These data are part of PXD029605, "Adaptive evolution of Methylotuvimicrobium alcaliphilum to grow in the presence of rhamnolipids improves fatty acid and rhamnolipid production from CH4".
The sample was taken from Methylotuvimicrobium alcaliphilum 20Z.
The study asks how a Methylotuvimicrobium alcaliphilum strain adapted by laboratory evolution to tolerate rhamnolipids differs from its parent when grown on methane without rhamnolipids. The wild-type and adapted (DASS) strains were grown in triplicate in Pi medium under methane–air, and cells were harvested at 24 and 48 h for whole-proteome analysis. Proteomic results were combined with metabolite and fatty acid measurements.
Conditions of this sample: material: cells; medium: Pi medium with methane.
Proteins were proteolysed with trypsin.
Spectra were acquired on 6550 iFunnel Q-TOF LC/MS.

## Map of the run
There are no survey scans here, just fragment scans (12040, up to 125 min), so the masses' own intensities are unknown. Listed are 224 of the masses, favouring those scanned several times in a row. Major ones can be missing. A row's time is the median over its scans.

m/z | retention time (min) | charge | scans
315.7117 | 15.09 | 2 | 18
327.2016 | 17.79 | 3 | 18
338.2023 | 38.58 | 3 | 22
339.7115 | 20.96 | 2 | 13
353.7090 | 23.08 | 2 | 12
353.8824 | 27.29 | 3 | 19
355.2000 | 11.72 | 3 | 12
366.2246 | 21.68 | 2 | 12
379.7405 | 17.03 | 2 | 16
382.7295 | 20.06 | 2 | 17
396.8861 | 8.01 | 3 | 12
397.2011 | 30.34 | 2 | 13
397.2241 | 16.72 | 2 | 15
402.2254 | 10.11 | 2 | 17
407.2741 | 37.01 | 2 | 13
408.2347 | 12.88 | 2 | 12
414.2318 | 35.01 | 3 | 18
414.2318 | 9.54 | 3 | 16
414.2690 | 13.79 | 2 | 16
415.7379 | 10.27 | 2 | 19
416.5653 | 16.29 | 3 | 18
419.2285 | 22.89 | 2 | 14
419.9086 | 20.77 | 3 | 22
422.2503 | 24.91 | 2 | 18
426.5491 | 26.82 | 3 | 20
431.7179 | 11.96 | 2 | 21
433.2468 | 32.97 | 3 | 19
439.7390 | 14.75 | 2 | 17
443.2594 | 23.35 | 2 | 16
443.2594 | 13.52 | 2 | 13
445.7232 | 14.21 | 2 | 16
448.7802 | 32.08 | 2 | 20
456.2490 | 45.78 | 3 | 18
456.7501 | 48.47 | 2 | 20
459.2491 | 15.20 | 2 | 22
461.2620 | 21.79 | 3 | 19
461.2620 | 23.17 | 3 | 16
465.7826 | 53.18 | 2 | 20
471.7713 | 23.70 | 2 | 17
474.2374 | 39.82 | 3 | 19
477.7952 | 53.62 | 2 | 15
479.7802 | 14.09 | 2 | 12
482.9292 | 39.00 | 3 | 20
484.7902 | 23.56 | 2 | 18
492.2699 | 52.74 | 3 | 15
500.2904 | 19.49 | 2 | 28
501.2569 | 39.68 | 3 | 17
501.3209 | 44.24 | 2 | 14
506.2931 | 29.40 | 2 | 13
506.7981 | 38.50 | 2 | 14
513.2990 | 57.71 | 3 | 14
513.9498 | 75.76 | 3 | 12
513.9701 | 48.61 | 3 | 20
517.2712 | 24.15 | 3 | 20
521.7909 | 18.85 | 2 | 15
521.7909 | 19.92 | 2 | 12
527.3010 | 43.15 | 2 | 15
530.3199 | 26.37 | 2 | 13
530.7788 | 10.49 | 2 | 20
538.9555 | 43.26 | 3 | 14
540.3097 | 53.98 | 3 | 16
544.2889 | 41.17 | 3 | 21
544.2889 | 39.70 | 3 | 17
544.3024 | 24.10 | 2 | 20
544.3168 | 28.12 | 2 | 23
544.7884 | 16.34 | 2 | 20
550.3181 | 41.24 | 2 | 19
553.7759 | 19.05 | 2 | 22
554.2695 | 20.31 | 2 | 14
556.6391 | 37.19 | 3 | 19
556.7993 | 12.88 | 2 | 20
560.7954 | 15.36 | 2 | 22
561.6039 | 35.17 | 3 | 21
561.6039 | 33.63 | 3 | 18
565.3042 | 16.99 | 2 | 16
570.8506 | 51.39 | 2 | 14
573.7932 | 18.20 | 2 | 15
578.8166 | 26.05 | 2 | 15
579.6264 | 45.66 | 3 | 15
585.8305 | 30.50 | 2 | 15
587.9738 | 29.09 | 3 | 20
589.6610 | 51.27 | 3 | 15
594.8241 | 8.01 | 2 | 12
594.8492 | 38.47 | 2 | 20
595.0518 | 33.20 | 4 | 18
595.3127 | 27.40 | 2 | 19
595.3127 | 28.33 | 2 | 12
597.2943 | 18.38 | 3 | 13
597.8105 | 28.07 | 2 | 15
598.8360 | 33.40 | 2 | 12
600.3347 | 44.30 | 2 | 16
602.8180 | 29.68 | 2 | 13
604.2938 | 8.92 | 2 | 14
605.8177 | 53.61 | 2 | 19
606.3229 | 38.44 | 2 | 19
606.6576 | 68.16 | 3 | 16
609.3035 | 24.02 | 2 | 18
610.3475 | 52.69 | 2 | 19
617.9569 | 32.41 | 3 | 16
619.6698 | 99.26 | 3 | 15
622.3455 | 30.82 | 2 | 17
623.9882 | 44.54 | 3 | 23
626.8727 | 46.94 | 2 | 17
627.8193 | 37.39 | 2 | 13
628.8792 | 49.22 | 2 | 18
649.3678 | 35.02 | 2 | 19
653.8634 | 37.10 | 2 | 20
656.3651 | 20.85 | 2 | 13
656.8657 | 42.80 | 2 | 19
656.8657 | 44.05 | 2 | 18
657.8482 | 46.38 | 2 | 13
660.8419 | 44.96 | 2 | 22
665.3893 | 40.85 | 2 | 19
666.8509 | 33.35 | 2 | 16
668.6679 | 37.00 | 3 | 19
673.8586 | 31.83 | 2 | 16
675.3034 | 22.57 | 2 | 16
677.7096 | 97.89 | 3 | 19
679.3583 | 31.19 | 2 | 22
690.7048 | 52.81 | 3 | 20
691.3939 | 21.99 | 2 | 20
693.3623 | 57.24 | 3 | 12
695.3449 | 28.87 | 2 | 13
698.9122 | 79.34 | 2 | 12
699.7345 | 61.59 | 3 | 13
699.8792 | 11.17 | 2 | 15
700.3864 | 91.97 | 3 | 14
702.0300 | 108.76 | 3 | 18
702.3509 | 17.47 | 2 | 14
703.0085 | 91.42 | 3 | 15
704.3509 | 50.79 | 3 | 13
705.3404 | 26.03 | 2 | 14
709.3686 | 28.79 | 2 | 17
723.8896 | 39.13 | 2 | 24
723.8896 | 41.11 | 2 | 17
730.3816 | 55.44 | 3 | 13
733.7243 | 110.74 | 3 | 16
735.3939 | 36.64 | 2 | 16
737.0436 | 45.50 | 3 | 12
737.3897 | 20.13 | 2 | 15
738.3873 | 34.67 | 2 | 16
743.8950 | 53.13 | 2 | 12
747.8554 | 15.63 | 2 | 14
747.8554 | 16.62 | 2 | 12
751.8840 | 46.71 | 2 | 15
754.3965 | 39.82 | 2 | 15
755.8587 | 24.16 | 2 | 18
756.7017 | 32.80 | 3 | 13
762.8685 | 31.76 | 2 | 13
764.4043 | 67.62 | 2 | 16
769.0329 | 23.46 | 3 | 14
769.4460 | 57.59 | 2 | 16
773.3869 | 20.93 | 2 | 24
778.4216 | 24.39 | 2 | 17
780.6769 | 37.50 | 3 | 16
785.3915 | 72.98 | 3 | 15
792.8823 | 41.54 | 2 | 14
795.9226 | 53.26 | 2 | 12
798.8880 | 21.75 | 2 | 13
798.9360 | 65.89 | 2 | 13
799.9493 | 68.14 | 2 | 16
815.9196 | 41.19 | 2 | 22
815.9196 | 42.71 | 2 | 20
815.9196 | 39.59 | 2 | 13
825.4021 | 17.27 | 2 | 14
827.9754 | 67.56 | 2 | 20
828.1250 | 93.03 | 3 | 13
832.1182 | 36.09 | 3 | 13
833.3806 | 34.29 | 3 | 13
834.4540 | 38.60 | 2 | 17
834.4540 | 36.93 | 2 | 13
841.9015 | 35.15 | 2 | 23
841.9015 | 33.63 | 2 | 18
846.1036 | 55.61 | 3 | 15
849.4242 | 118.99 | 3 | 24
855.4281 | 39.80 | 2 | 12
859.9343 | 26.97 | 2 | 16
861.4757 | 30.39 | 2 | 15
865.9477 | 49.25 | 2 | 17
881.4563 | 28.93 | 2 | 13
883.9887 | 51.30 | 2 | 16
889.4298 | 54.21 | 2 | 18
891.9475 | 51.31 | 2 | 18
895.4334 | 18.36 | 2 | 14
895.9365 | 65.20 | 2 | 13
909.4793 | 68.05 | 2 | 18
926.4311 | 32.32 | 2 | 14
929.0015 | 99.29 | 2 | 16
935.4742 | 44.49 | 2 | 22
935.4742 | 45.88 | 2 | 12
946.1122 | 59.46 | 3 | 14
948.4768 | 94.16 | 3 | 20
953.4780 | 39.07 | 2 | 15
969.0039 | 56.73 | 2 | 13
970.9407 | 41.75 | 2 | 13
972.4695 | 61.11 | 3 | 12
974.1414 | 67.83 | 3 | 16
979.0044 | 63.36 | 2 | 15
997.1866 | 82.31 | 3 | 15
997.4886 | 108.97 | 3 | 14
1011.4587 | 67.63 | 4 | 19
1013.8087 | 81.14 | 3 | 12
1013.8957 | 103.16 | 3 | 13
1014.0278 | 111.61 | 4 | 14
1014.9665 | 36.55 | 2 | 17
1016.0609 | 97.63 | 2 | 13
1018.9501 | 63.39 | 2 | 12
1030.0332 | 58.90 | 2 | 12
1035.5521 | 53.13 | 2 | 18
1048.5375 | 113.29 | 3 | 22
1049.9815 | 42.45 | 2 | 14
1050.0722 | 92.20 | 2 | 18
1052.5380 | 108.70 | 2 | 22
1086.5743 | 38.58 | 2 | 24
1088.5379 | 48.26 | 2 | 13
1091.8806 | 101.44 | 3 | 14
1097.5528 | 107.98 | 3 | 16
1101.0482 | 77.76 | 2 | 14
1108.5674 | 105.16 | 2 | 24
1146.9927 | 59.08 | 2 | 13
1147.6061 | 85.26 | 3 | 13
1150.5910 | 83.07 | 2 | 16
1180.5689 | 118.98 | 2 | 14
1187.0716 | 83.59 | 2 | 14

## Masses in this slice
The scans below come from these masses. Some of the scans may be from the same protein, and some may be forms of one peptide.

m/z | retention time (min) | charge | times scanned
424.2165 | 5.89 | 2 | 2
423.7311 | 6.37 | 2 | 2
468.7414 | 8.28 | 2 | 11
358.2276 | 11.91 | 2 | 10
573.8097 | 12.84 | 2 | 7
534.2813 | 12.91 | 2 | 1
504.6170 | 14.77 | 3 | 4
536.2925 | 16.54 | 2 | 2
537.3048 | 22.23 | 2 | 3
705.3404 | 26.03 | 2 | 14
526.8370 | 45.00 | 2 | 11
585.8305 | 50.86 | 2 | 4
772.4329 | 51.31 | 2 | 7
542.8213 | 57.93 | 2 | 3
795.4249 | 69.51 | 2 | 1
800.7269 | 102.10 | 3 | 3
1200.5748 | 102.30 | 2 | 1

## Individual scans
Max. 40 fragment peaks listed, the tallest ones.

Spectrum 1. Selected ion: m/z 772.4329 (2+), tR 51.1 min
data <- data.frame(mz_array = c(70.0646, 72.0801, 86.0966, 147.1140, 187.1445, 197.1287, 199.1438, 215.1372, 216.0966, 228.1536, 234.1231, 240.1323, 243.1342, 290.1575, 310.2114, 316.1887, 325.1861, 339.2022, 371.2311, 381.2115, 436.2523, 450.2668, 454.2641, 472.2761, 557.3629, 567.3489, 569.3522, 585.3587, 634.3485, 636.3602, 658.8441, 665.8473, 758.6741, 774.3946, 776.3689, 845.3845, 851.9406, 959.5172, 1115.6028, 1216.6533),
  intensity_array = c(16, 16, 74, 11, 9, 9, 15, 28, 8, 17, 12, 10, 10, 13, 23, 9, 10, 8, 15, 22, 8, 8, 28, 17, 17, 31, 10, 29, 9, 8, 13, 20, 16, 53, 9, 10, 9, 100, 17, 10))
Peptide call: LTITGVPDLPGVAYK
Chance of being right: 99%
Alternatives: n/a
Fragment ions: 147.1140 = y1, 381.2115 = y3, 634.3485 = y6, 959.5172 = y9, 1115.6028 = y11, 1216.6533 = y12, 215.1372 = b2, 585.3587 = b6, 197.1287 = b2-H2O, 310.2114 = b3-H2O, 567.3489 = b6-H2O, 187.1445 = a2, 557.3629 = a6, 325.1861 = internal PGVA, 70.0646 = P immonium, 72.0801 = V immonium, 86.0966 = L/I immonium

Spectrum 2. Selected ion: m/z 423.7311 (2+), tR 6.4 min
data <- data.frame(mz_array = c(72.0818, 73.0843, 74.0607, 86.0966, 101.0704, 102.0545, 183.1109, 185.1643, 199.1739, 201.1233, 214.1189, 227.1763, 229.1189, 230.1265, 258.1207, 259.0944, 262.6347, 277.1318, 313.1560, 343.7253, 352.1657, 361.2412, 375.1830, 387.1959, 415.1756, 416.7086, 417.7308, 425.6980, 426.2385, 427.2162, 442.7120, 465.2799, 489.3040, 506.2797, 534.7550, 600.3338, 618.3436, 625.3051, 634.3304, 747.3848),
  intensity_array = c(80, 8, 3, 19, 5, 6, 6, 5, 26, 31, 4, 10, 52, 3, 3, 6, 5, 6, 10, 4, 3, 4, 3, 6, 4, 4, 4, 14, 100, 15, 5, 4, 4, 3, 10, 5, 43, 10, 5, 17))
Peptide call: VEEGATLK
Chance of being right: 99%
Alternatives: n/a
Fragment ions: 361.2412 = y3, 489.3040 = y5, 618.3436 = y6, 747.3848 = y7, 229.1189 = b2, 415.1756 = b4, 600.3338 = y6-H2O, 201.1233 = a2, 72.0818 = V immonium, 74.0607 = T immonium, 86.0966 = L/I immonium, 102.0545 = E immonium, 73.0843 = V immonium isotope

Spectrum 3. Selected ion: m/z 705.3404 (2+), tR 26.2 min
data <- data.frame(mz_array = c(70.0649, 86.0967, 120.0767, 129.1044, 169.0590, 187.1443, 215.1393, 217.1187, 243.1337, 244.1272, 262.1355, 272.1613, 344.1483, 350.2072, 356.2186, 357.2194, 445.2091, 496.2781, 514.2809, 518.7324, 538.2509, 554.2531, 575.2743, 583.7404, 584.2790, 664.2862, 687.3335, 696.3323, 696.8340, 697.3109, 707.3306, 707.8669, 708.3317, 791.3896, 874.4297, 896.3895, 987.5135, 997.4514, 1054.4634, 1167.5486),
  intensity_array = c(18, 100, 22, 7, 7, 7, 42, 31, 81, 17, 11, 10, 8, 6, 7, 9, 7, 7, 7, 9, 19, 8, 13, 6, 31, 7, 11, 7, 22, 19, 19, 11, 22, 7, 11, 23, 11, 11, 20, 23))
Peptide call: LELGTGDSVEFDK
Chance of being right: 99%
Alternatives: n/a
Fragment ions: 262.1355 = y2, 538.2509 = y4, 896.3895 = y8, 997.4514 = y9, 1054.4634 = y10, 1167.5486 = y11, 584.2790 = y11 2+, 243.1337 = b2, 356.2186 = b3, 514.2809 = b5, 244.1272 = y2-H2O, 707.3306 = y6-NH3, 518.7324 = y10-H2O 2+, 575.2743 = y11-H2O 2+, 496.2781 = b5-H2O, 215.1393 = a2, 696.3323 = precursor-H2O 2+, 696.8340 = precursor-NH3 2+, 272.1613 = internal LGT, 86.0967 = L/I immonium

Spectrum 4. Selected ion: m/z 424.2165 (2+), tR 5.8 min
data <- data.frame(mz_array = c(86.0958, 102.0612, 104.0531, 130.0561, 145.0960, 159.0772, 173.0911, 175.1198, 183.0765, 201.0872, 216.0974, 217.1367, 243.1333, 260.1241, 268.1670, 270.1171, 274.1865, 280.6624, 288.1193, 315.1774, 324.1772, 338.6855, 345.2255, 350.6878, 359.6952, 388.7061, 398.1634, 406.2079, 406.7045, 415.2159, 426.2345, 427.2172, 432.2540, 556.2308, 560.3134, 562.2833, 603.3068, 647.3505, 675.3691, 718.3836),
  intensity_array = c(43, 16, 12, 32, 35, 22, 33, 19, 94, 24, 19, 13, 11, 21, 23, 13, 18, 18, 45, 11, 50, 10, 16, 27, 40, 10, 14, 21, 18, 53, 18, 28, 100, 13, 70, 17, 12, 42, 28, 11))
Peptide call: [Acetyl]-SASQSAVR
Chance of being right: 99%
Alternatives: n/a
Fragment ions: 175.1198 = y1, 274.1865 = y2, 345.2255 = y3, 432.2540 = y4, 560.3134 = y5, 280.6624 = y5 2+, 647.3505 = y6, 324.1772 = y6 2+, 718.3836 = y7, 359.6952 = y7 2+, 201.0872 = b2, 288.1193 = b3, 315.1774 = y6-H2O 2+, 350.6878 = y7-H2O 2+, 183.0765 = b2-H2O, 398.1634 = b4-H2O, 556.2308 = b6-H2O, 173.0911 = a2, 260.1241 = a3, 415.2159 = precursor-H2O 2+, 159.0772 = internal AS, 216.0974 = internal SQ

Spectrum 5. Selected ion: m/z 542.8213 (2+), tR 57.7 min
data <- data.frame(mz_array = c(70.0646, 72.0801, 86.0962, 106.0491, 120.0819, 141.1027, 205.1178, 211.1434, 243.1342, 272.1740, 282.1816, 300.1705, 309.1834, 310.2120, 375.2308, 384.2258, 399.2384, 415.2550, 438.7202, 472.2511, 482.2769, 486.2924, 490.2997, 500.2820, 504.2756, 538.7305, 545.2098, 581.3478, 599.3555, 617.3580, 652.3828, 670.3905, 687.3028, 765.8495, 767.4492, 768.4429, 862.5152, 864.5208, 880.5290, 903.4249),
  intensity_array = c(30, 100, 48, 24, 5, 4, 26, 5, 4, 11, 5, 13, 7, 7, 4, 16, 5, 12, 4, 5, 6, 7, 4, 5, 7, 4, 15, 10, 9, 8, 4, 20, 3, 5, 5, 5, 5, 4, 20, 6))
Peptide call: LWVTVAPIVS
Chance of being right: 99%
Alternatives: n/a
Fragment ions: 106.0491 = y1, 205.1178 = y2, 415.2550 = y4, 486.2924 = y5, 300.1705 = b2, 399.2384 = b3, 500.2820 = b4, 599.3555 = b5, 670.3905 = b6, 767.4492 = b7, 880.5290 = b8, 482.2769 = b4-H2O, 581.3478 = b5-H2O, 652.3828 = b6-H2O, 862.5152 = b8-H2O, 272.1740 = a2, 211.1434 = internal PI, 282.1816 = internal API, 310.2120 = internal PIV, 70.0646 = P immonium, 72.0801 = V immonium, 86.0962 = L/I immonium

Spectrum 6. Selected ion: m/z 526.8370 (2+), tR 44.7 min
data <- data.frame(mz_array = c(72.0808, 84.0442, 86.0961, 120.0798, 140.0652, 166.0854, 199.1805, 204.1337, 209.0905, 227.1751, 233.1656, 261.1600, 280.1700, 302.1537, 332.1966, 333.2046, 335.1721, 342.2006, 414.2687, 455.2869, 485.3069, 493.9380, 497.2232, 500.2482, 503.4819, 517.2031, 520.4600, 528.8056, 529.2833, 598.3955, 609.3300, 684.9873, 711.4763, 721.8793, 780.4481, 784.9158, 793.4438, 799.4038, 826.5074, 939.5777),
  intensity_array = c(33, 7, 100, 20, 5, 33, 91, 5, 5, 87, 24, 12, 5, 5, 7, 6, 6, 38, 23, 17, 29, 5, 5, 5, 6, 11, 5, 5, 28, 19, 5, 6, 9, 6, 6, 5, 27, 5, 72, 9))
Peptide call: IIDLIAPIGK
Chance of being right: 99%
Alternatives: n/a
Fragment ions: 204.1337 = y2, 414.2687 = y4, 485.3069 = y5, 598.3955 = y6, 711.4763 = y7, 826.5074 = y8, 939.5777 = y9, 227.1751 = b2, 342.2006 = b3, 455.2869 = b4, 199.1805 = a2, 86.0961 = L/I immonium

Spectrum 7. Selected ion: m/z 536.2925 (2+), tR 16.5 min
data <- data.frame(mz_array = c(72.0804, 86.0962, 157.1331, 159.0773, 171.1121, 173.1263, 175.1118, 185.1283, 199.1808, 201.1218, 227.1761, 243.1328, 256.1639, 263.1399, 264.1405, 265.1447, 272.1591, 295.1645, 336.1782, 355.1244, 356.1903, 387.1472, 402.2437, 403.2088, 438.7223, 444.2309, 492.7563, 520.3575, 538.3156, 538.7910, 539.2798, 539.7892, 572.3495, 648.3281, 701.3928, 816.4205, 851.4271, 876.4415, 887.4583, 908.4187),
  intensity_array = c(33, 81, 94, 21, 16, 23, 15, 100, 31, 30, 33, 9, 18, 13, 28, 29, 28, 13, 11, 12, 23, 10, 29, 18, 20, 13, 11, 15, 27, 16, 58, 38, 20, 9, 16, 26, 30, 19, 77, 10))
Peptide call: ALADEGINIR
Chance of being right: 99%
Alternatives: n/a
Fragment ions: 402.2437 = y3, 572.3495 = y5, 701.3928 = y6, 816.4205 = y7, 887.4583 = y8, 444.2309 = y8 2+, 185.1283 = b2, 256.1639 = b3, 157.1331 = a2, 171.1121 = internal GI, 86.0962 = L/I immonium

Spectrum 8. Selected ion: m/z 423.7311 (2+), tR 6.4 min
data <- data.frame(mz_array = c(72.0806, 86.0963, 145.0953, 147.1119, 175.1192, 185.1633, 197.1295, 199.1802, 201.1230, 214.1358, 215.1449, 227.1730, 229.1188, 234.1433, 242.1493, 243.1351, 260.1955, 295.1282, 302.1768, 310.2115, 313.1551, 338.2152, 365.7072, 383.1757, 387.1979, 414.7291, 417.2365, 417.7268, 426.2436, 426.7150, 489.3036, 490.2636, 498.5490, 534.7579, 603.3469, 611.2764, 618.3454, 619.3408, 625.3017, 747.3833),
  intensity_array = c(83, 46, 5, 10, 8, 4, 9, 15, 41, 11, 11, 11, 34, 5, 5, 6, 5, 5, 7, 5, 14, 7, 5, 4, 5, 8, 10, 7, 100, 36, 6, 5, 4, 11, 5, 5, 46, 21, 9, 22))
The same precursor as scan 2 and at about the same time. Shared peaks include scan 2's b2, y5, y6 and y7.
Peptide call: VEEGATLK
Chance of being right: 99%
Alternatives: n/a
Fragment ions: 147.1119 = y1, 260.1955 = y2, 489.3036 = y5, 618.3454 = y6, 747.3833 = y7, 229.1188 = b2, 201.1230 = a2, 414.7291 = precursor-H2O 2+, 72.0806 = V immonium, 86.0963 = L/I immonium

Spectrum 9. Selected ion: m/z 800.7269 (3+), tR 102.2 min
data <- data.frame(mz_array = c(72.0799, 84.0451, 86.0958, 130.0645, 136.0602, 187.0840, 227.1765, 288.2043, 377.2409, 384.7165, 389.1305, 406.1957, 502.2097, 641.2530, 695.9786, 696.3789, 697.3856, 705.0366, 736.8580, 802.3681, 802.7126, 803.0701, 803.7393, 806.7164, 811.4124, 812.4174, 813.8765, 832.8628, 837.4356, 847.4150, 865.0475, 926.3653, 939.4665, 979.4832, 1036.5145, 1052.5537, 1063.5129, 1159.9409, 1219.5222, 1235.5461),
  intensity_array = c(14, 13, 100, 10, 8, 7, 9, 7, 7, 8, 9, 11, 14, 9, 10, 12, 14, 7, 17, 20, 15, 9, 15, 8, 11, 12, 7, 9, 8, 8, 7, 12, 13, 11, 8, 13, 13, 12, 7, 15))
Peptide call: SGEDIYGDGVLEILQDGFGFLR
Chance of being right: 90%
Alternatives: n/a
Fragment ions: 288.2043 = y2, 696.3789 = y6, 811.4124 = y7, 939.4665 = y8, 1052.5537 = y9, 389.1305 = b4, 502.2097 = b5, 1235.5461 = b12, 227.1765 = internal IL, 72.0799 = V immonium, 84.0451 = E-H2O immonium, 86.0958 = L/I immonium

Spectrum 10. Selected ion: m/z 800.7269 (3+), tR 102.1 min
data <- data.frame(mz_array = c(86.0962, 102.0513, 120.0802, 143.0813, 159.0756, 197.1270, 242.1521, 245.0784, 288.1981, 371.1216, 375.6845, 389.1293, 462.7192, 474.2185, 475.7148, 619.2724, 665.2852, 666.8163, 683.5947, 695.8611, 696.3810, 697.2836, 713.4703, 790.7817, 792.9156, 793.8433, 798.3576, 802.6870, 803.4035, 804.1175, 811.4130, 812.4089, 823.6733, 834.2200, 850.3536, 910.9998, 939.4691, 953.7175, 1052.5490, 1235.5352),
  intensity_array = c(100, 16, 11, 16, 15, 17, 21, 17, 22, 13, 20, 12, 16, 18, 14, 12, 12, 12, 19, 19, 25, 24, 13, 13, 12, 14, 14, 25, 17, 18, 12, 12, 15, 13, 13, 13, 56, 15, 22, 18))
The same precursor as scan 9 and at about the same time. The peaks in common include scan 9's b4, b12, y2, y6, y7, y8 and y9.
Peptide call: SGEDIYGDGVLEILQDGFGFLR
Chance of being right: 90%
Alternatives: n/a
Fragment ions: 288.1981 = y2, 696.3810 = y6, 811.4130 = y7, 939.4691 = y8, 1052.5490 = y9, 389.1293 = b4, 665.2852 = b6, 1235.5352 = b12, 695.8611 = y12-NH3 2+, 371.1216 = b4-H2O, 245.0784 = internal ED, 86.0962 = L/I immonium, 120.0802 = F immonium, 812.4089 = y7 isotope

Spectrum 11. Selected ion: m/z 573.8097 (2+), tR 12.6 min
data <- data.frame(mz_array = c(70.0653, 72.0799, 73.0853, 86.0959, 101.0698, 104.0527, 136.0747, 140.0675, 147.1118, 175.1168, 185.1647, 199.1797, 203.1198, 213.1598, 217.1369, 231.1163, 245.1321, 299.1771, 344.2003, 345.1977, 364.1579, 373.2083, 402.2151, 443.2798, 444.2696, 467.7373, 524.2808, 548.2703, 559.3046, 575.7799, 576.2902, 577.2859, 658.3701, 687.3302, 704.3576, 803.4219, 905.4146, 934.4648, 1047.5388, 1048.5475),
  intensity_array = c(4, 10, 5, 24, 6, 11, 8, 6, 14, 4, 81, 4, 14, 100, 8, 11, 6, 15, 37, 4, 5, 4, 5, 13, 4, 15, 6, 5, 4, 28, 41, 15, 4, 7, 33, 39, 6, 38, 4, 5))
Peptide call: VLMVQSGDAVK
Chance of being right: 99%
Alternatives: n/a
Fragment ions: 147.1118 = y1, 576.2902 = y6, 704.3576 = y7, 803.4219 = y8, 402.2151 = y8 2+, 934.4648 = y9, 467.7373 = y9 2+, 1047.5388 = y10, 524.2808 = y10 2+, 213.1598 = b2, 344.2003 = b3, 658.3701 = b6, 687.3302 = y7-NH3, 185.1647 = a2, 203.1198 = internal MV-CO, 217.1369 = internal LM-CO, 231.1163 = internal MV, 245.1321 = internal LM, 72.0799 = V immonium, 86.0959 = L/I immonium, 101.0698 = Q immonium, 104.0527 = M immonium, 1048.5475 = y10 isotope

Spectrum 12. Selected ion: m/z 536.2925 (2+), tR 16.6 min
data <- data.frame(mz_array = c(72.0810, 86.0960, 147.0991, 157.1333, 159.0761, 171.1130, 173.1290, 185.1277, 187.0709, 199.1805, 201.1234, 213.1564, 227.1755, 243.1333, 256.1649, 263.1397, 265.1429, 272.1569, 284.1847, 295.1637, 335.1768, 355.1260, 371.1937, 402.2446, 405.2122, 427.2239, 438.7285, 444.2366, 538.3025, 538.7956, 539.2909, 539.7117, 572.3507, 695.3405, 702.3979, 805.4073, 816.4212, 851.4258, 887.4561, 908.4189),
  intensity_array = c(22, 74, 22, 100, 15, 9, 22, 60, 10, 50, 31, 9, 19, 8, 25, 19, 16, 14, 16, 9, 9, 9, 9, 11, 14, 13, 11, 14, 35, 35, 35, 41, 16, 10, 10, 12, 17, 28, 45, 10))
The same precursor as scan 7 and at about the same time. The peaks in common include scan 7's b2, b3, y3, y5, y7, y8 and y8 2+.
Peptide call: ALADEGINIR
Chance of being right: 99%
Alternatives: n/a
Fragment ions: 402.2446 = y3, 572.3507 = y5, 816.4212 = y7, 887.4561 = y8, 444.2366 = y8 2+, 185.1277 = b2, 256.1649 = b3, 371.1937 = b4, 157.1333 = a2, 86.0960 = L/I immonium

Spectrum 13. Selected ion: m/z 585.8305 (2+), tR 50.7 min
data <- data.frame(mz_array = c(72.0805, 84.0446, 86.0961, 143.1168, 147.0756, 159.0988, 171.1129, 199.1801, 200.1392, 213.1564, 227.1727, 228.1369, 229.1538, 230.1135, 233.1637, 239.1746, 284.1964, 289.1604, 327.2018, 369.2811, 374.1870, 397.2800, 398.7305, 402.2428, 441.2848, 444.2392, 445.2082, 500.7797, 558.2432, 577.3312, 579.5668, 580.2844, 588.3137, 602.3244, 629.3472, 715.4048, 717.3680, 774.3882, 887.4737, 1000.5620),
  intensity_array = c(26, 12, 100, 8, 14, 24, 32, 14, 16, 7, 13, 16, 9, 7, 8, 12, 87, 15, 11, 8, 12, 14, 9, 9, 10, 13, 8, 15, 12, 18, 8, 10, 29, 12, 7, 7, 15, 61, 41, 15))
Peptide call: GLLLGEWINR
Chance of being right: 99%
Alternatives: n/a
Fragment ions: 289.1604 = y2, 402.2428 = y3, 717.3680 = y5, 774.3882 = y6, 887.4737 = y7, 444.2392 = y7 2+, 1000.5620 = y8, 500.7797 = y8 2+, 171.1129 = b2, 284.1964 = b3, 397.2800 = b4, 143.1168 = a2, 199.1801 = internal LL-CO, 227.1727 = internal LL, 84.0446 = E-H2O immonium, 86.0961 = L/I immonium

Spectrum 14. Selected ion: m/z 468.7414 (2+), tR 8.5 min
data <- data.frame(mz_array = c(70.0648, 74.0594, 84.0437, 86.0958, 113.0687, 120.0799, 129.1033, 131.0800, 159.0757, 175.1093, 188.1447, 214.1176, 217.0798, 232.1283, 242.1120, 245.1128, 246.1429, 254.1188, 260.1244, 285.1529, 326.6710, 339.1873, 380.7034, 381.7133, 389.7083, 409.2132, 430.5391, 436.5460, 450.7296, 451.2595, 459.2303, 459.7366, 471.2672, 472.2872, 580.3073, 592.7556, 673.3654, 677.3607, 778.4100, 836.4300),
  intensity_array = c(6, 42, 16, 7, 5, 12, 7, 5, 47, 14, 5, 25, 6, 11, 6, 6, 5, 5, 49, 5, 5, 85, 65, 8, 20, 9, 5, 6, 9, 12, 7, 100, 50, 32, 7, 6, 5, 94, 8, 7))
Peptide call: TGTPEYIR
Chance of being right: 98%
Alternatives: n/a
Fragment ions: 451.2595 = y3, 580.3073 = y4, 677.3607 = y5, 339.1873 = y5 2+, 778.4100 = y6, 389.7083 = y6 2+, 159.0757 = b2, 260.1244 = b3, 380.7034 = y6-H2O 2+, 409.2132 = y7-H2O 2+, 242.1120 = b3-H2O, 74.0594 = a1, 131.0800 = a2, 232.1283 = a3, 459.7366 = precursor-H2O 2+, 70.0648 = P immonium, 84.0437 = E-H2O immonium, 86.0958 = L/I immonium

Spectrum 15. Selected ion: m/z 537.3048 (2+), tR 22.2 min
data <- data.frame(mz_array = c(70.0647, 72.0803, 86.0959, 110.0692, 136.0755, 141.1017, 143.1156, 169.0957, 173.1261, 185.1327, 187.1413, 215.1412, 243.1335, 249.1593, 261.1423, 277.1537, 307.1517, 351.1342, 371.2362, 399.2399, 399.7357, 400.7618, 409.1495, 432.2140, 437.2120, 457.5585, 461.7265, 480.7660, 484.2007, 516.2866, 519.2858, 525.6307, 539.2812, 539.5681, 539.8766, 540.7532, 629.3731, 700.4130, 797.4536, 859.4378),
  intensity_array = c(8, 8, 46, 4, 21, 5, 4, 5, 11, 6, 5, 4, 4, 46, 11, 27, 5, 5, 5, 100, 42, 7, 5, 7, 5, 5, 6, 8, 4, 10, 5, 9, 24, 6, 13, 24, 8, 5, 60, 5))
Peptide call: IYPAININR
Chance of being right: 99%
Alternatives: n/a
Fragment ions: 516.2866 = y4, 629.3731 = y5, 700.4130 = y6, 797.4536 = y7, 399.2399 = y7 2+, 480.7660 = y8 2+, 277.1537 = b2, 249.1593 = a2, 141.1017 = internal PA-CO, 169.0957 = internal PA, 70.0647 = P immonium, 86.0959 = L/I immonium, 136.0755 = Y immonium

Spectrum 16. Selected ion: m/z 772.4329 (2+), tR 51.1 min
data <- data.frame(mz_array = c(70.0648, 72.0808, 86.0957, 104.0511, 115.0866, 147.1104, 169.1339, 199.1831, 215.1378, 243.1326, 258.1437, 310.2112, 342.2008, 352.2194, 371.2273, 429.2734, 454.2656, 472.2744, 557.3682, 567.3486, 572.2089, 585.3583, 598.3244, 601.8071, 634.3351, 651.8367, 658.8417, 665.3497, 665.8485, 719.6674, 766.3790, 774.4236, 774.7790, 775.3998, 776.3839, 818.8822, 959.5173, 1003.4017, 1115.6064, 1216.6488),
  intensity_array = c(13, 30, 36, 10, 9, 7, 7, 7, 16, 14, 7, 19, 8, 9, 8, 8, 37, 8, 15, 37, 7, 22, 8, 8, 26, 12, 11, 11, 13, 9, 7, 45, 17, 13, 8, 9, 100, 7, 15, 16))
The same precursor as scan 1 and at about the same time. Shared peaks include that scan's b2, b6, y1, y9, y11 and y12.
Peptide call: LTITGVPDLPGVAYK
Chance of being right: 90%
Alternatives: n/a
Fragment ions: 147.1104 = y1, 959.5173 = y9, 1115.6064 = y11, 1216.6488 = y12, 215.1378 = b2, 429.2734 = b4, 585.3583 = b6, 310.2112 = b3-H2O, 567.3486 = b6-H2O, 258.1437 = internal TGV, 371.2273 = internal ITGV, 70.0648 = P immonium, 72.0808 = V immonium, 86.0957 = L/I immonium

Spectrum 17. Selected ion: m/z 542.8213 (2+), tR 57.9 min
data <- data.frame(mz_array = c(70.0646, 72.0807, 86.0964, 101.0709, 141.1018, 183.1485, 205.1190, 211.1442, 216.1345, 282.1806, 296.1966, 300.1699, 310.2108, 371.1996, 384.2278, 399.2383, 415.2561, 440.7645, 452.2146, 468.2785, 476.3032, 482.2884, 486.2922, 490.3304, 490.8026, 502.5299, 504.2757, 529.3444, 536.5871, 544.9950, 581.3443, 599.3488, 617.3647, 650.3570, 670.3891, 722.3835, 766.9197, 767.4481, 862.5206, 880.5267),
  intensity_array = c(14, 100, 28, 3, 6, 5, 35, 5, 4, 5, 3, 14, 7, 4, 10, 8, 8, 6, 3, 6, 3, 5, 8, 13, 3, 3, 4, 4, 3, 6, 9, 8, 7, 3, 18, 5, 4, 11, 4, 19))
Same precursor as scan 5 and at about the same time. Shared peaks include that scan's b3, b5, b6, b7, b8, y2, y4 and y5.
Peptide call: LWVTVAPIVS
Chance of being right: 99%
Alternatives: n/a
Fragment ions: 205.1190 = y2, 415.2561 = y4, 486.2922 = y5, 300.1699 = b2, 399.2383 = b3, 599.3488 = b5, 670.3891 = b6, 767.4481 = b7, 880.5267 = b8, 468.2785 = y5-H2O, 581.3443 = b5-H2O, 862.5206 = b8-H2O, 183.1485 = internal PI-CO, 211.1442 = internal PI, 282.1806 = internal API, 310.2108 = internal PIV, 70.0646 = P immonium, 72.0807 = V immonium, 86.0964 = L/I immonium

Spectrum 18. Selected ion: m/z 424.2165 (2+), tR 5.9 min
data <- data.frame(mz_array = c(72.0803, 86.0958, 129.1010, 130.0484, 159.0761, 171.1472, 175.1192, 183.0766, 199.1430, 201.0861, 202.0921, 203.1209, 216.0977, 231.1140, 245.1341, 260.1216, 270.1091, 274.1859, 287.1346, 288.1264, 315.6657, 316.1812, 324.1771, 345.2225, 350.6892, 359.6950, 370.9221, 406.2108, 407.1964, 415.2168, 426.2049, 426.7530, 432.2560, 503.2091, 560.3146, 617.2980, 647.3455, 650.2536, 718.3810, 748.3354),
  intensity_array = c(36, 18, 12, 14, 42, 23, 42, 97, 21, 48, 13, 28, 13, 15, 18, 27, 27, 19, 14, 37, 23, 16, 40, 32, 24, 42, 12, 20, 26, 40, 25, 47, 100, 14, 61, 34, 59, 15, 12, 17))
The same precursor as scan 4 and at about the same time. Recurring here: scan 4's y2, y3, y4, y5, y6, y6 2+, y7 and y7 2+.
Peptide call: [Acetyl]-SASQSAVR
Chance of being right: 99%
Alternatives: n/a
Fragment ions: 175.1192 = y1, 274.1859 = y2, 345.2225 = y3, 432.2560 = y4, 560.3146 = y5, 647.3455 = y6, 324.1771 = y6 2+, 718.3810 = y7, 359.6950 = y7 2+, 130.0484 = b1, 201.0861 = b2, 503.2091 = b5, 315.6657 = y6-NH3 2+, 350.6892 = y7-H2O 2+, 183.0766 = b2-H2O, 270.1091 = b3-H2O, 260.1216 = a3, 415.2168 = precursor-H2O 2+, 159.0761 = internal AS, 216.0977 = internal SQ, 287.1346 = internal ASQ, 72.0803 = V immonium

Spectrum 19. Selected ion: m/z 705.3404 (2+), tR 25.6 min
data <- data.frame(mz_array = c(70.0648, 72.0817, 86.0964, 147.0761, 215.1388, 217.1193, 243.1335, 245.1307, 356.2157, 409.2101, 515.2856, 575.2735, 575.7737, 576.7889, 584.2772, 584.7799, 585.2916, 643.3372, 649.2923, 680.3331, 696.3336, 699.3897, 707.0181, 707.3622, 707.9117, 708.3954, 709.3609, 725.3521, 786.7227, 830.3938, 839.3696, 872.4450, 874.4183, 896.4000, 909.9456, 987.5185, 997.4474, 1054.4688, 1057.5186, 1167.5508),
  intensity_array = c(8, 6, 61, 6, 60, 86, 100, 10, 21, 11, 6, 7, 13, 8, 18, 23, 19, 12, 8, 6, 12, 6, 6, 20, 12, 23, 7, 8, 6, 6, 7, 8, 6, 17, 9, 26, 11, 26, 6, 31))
The same precursor as scan 3. Recurring here: scan 3's b2, b3, y8, y9, y10, y11 and y11 2+.
Peptide call: LELGTGDSVEFDK
Chance of being right: 99%
Alternatives: n/a
Fragment ions: 409.2101 = y3, 839.3696 = y7, 896.4000 = y8, 997.4474 = y9, 1054.4688 = y10, 1167.5508 = y11, 584.2772 = y11 2+, 243.1335 = b2, 356.2157 = b3, 872.4450 = b9, 575.2735 = y11-H2O 2+, 575.7737 = y11-NH3 2+, 215.1388 = a2, 696.3336 = precursor-H2O 2+, 72.0817 = V immonium, 86.0964 = L/I immonium, 584.7799 = y11 2+ isotope

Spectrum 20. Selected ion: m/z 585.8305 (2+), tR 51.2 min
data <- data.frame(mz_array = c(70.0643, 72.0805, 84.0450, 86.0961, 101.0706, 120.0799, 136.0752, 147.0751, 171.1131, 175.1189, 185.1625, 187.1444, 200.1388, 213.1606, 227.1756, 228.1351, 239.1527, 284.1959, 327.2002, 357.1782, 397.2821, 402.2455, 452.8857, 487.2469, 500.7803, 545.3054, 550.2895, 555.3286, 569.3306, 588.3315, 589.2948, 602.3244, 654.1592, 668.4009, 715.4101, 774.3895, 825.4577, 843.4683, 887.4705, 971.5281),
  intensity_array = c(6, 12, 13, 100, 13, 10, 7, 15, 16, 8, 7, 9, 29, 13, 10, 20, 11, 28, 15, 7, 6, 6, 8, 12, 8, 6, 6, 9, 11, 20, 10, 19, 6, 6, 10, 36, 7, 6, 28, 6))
Same precursor as scan 13 and at about the same time. Recurring here: scan 13's b2, b3, b4, y3, y6, y7 and y8 2+.
Peptide call: GLLLGEWINR
Chance of being right: 99%
Alternatives: n/a
Fragment ions: 175.1189 = y1, 402.2455 = y3, 588.3315 = y4, 774.3895 = y6, 887.4705 = y7, 500.7803 = y8 2+, 171.1131 = b2, 284.1959 = b3, 397.2821 = b4, 200.1388 = internal IN-CO, 227.1756 = internal LL, 228.1351 = internal IN, 84.0450 = E-H2O immonium, 86.0961 = L/I immonium

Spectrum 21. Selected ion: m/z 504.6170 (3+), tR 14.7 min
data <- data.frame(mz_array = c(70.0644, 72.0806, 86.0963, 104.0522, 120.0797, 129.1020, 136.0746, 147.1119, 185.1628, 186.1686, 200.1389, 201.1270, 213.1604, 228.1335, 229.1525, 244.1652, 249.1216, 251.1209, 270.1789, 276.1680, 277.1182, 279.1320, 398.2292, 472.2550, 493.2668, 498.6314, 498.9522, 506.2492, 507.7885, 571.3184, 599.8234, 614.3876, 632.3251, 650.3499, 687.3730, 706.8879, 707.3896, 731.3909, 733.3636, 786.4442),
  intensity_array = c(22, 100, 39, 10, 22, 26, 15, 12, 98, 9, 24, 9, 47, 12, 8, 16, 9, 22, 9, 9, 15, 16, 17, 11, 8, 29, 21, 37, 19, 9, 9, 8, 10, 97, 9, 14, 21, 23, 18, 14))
Peptide call: VLTGGVDANALEKPK
Chance of being right: 99%
Alternatives: n/a
Fragment ions: 147.1119 = y1, 244.1652 = y2, 614.3876 = y5, 493.2668 = y9 2+, 571.3184 = y11 2+, 599.8234 = y12 2+, 650.3499 = y13 2+, 706.8879 = y14 2+, 213.1604 = b2, 129.1020 = y1-H2O, 185.1628 = a2, 498.9522 = precursor-NH3 3+, 70.0644 = P immonium, 72.0806 = V immonium, 86.0963 = L/I immonium, 186.1686 = a2 isotope, 707.3896 = y14 2+ isotope

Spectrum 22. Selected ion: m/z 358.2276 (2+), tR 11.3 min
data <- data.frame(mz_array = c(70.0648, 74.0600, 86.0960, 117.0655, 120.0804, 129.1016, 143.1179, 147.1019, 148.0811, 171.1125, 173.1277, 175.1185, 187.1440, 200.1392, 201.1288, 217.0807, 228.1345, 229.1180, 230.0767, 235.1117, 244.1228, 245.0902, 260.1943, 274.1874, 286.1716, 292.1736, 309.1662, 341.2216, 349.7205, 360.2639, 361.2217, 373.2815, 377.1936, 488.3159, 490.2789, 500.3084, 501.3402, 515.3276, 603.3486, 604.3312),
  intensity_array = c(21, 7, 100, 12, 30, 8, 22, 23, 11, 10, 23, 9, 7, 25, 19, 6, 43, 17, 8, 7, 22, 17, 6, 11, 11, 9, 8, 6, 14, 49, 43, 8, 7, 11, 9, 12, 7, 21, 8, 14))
Peptide call: SLGAIVR
Chance of being right: 35%
Alternatives: VAGTIVR, 25%
Fragment ions for the first candidate: 175.1185 = y1, 274.1874 = y2, 515.3276 = y5, 173.1277 = a2, 86.0960 = L/I immonium

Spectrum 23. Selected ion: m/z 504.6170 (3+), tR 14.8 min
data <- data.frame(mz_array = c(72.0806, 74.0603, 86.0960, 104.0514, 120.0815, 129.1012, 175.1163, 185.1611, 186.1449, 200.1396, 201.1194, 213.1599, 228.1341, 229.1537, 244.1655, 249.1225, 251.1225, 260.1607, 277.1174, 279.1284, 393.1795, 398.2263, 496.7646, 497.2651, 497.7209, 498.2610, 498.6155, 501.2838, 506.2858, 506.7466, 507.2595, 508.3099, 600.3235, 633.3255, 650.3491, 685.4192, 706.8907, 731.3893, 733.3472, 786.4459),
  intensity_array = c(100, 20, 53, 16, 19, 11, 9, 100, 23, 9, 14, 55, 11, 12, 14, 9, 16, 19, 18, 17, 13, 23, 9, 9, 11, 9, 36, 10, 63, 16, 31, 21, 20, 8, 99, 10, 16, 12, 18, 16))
Same precursor as scan 21 and at about the same time. The peaks in common include scan 21's b2, y2, y13 2+ and y14 2+.
Peptide call: VLTGGVDANALEKPK
Chance of being right: 90%
Alternatives: n/a
Fragment ions: 74.0603 = y1 2+, 244.1655 = y2, 685.4192 = y6, 650.3491 = y13 2+, 706.8907 = y14 2+, 213.1599 = b2, 129.1012 = y1-H2O, 498.6155 = precursor-H2O 3+, 72.0806 = V immonium, 86.0960 = L/I immonium

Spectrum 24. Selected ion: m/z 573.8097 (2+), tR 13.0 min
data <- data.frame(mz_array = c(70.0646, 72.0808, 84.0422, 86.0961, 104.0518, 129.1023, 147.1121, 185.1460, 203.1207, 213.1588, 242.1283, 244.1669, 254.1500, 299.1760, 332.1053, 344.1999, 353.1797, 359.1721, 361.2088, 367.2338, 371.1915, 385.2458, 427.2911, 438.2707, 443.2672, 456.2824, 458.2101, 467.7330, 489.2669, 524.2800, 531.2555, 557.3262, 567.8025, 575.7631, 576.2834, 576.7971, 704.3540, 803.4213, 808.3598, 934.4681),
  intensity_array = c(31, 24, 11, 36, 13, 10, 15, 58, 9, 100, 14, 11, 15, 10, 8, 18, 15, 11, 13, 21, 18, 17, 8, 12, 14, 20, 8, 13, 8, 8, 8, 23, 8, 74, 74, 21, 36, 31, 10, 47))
Same precursor as scan 11 and at about the same time. The peaks in common include scan 11's b2, b3, y1, y7, y8, y9, y9 2+ and y10 2+.
Peptide call: VLMVQSGDAVK
Chance of being right: 99%
Alternatives: n/a
Fragment ions: 147.1121 = y1, 489.2669 = y5, 704.3540 = y7, 803.4213 = y8, 934.4681 = y9, 467.7330 = y9 2+, 524.2800 = y10 2+, 213.1588 = b2, 344.1999 = b3, 443.2672 = b4, 129.1023 = y1-H2O, 359.1721 = internal MVQ, 72.0808 = V immonium, 86.0961 = L/I immonium, 104.0518 = M immonium

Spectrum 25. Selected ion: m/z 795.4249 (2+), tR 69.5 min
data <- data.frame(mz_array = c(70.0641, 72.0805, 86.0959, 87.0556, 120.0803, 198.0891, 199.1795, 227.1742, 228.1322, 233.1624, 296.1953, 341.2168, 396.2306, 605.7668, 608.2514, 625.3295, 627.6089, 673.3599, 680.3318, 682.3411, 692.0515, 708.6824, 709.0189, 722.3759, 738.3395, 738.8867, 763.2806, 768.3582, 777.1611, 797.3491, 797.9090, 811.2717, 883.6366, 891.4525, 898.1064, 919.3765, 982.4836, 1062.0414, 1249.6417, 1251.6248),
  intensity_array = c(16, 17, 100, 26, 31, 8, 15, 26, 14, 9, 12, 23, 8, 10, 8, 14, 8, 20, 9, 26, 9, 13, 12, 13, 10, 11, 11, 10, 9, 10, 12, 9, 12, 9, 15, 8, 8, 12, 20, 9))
Peptide call: LLNPDELDQIGHLL
Chance of being right: 90%
Alternatives: n/a
Fragment ions: 1249.6417 = y11, 625.3295 = y11 2+, 738.8867 = y13 2+, 227.1742 = b2, 341.2168 = b3, 682.3411 = b6, 199.1795 = a2, 228.1322 = internal LN, 70.0641 = P immonium, 86.0959 = L/I immonium, 87.0556 = N immonium

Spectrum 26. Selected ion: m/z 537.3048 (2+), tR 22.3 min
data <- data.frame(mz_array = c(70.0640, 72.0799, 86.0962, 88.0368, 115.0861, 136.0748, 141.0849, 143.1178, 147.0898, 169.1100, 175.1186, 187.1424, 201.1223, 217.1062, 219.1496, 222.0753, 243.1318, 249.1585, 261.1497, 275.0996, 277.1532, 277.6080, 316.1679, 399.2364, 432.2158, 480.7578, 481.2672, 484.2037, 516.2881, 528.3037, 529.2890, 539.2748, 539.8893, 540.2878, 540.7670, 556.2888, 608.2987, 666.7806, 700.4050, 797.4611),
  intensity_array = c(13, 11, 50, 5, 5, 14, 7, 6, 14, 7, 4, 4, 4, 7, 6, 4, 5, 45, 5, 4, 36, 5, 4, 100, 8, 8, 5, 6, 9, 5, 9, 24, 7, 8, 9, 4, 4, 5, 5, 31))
Same precursor as scan 15 and at about the same time. The peaks in common include that scan's b2, y4, y6, y7, y7 2+ and y8 2+.
Peptide call: IYPAININR
Chance of being right: 99%
Alternatives: n/a
Fragment ions: 175.1186 = y1, 516.2881 = y4, 700.4050 = y6, 797.4611 = y7, 399.2364 = y7 2+, 480.7578 = y8 2+, 277.1532 = b2, 249.1585 = a2, 528.3037 = precursor-H2O 2+, 70.0640 = P immonium, 86.0962 = L/I immonium, 136.0748 = Y immonium

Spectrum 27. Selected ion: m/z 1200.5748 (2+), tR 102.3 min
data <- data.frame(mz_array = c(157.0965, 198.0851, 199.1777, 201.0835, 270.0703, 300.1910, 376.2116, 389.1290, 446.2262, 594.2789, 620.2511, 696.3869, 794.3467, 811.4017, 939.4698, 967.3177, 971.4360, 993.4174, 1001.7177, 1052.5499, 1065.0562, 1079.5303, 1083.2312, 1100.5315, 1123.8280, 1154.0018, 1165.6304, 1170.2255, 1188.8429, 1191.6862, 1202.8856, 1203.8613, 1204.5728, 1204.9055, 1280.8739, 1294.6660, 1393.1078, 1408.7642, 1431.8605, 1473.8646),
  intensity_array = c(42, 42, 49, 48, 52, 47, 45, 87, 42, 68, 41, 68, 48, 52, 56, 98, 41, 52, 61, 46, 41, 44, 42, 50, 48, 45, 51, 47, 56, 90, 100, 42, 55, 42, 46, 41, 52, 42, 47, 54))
Same neutral mass as scan 9, at another charge and at about the same time. Shared peaks include scan 9's b4, y6, y7, y8 and y9.
Peptide call: SGEDIYGDGVLEILQDGFGFLR
Chance of being right: 90%
Alternatives: n/a
Fragment ions: 696.3869 = y6, 811.4017 = y7, 939.4698 = y8, 1052.5499 = y9, 1165.6304 = y10, 1294.6660 = y11, 389.1290 = b4, 993.4174 = b10

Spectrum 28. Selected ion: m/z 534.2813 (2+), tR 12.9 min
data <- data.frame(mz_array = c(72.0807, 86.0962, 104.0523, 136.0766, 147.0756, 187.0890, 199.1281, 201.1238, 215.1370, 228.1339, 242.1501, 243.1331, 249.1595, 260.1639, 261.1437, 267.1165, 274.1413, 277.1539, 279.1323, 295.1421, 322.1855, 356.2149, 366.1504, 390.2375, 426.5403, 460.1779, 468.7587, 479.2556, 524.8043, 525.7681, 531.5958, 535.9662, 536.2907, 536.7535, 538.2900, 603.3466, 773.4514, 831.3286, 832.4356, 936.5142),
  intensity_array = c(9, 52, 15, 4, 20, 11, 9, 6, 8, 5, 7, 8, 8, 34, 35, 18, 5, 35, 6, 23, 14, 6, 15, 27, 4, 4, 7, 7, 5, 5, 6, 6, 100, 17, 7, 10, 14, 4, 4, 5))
Peptide call: MYAVIQTGGK
Chance of being right: 90%
Alternatives: n/a
Fragment ions: 603.3466 = y6, 773.4514 = y8, 936.5142 = y9, 468.7587 = y9 2+, 366.1504 = b3, 267.1165 = a2, 525.7681 = precursor-NH3 2+, 72.0807 = V immonium, 86.0962 = L/I immonium, 104.0523 = M immonium, 136.0766 = Y immonium

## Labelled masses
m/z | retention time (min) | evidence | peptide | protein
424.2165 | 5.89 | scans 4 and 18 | [Acetyl]-SASQSAVR | pmoA
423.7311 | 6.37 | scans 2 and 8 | VEEGATLK | rplU
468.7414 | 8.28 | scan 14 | TGTPEYIR | pmoA
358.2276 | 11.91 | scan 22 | SLGAIVR (only a guess) | -
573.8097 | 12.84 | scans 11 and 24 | VLMVQSGDAVK | rplU
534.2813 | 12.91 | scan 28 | MYAVIQTGGK | rplU
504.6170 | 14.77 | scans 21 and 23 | VLTGGVDANALEKPK | rho
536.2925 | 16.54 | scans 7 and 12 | ALADEGINIR | ask
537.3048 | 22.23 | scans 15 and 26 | IYPAININR | rho
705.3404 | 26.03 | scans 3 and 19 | LELGTGDSVEFDK | rplU
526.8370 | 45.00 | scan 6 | IIDLIAPIGK | rho
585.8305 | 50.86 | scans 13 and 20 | GLLLGEWINR | pmoA
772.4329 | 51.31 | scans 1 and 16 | LTITGVPDLPGVAYK | ask
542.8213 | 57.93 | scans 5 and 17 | LWVTVAPIVS | pmoA
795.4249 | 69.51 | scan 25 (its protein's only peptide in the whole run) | LLNPDELDQIGHLL | cheW (rests on one peptide)
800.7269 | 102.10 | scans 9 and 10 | SGEDIYGDGVLEILQDGFGFLR | rho
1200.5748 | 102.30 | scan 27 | SGEDIYGDGVLEILQDGFGFLR | rho

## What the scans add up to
- Scans 1, 7, 12 and 16: 2 peptides of Aspartokinase (ask, G4T0B8). These scans cover residues 264-278 and 362-371 of its 409 residues.
- Scans 2, 3, 8, 11, 19, 24 and 28: 4 peptides of Large ribosomal subunit protein bL21 (rplU, G4SWM1). These scans cover residues 6-15, 19-26 and 30-53 of its 108 residues.
- Scans 4, 5, 13, 14, 17, 18 and 20: 4 peptides of Particulate methane monooxygenase, A subunit (pmoA, G4SZ63). These scans cover residues 2-9, 59-68, 95-104 and 191-198 of its 247 residues.
- Scans 6, 9, 10, 15, 21, 23, 26 and 27: 4 peptides of Transcription termination factor Rho (rho, G4T0L4). These scans cover residues 45-66, 161-170, 284-298 and 354-362 of its 418 residues.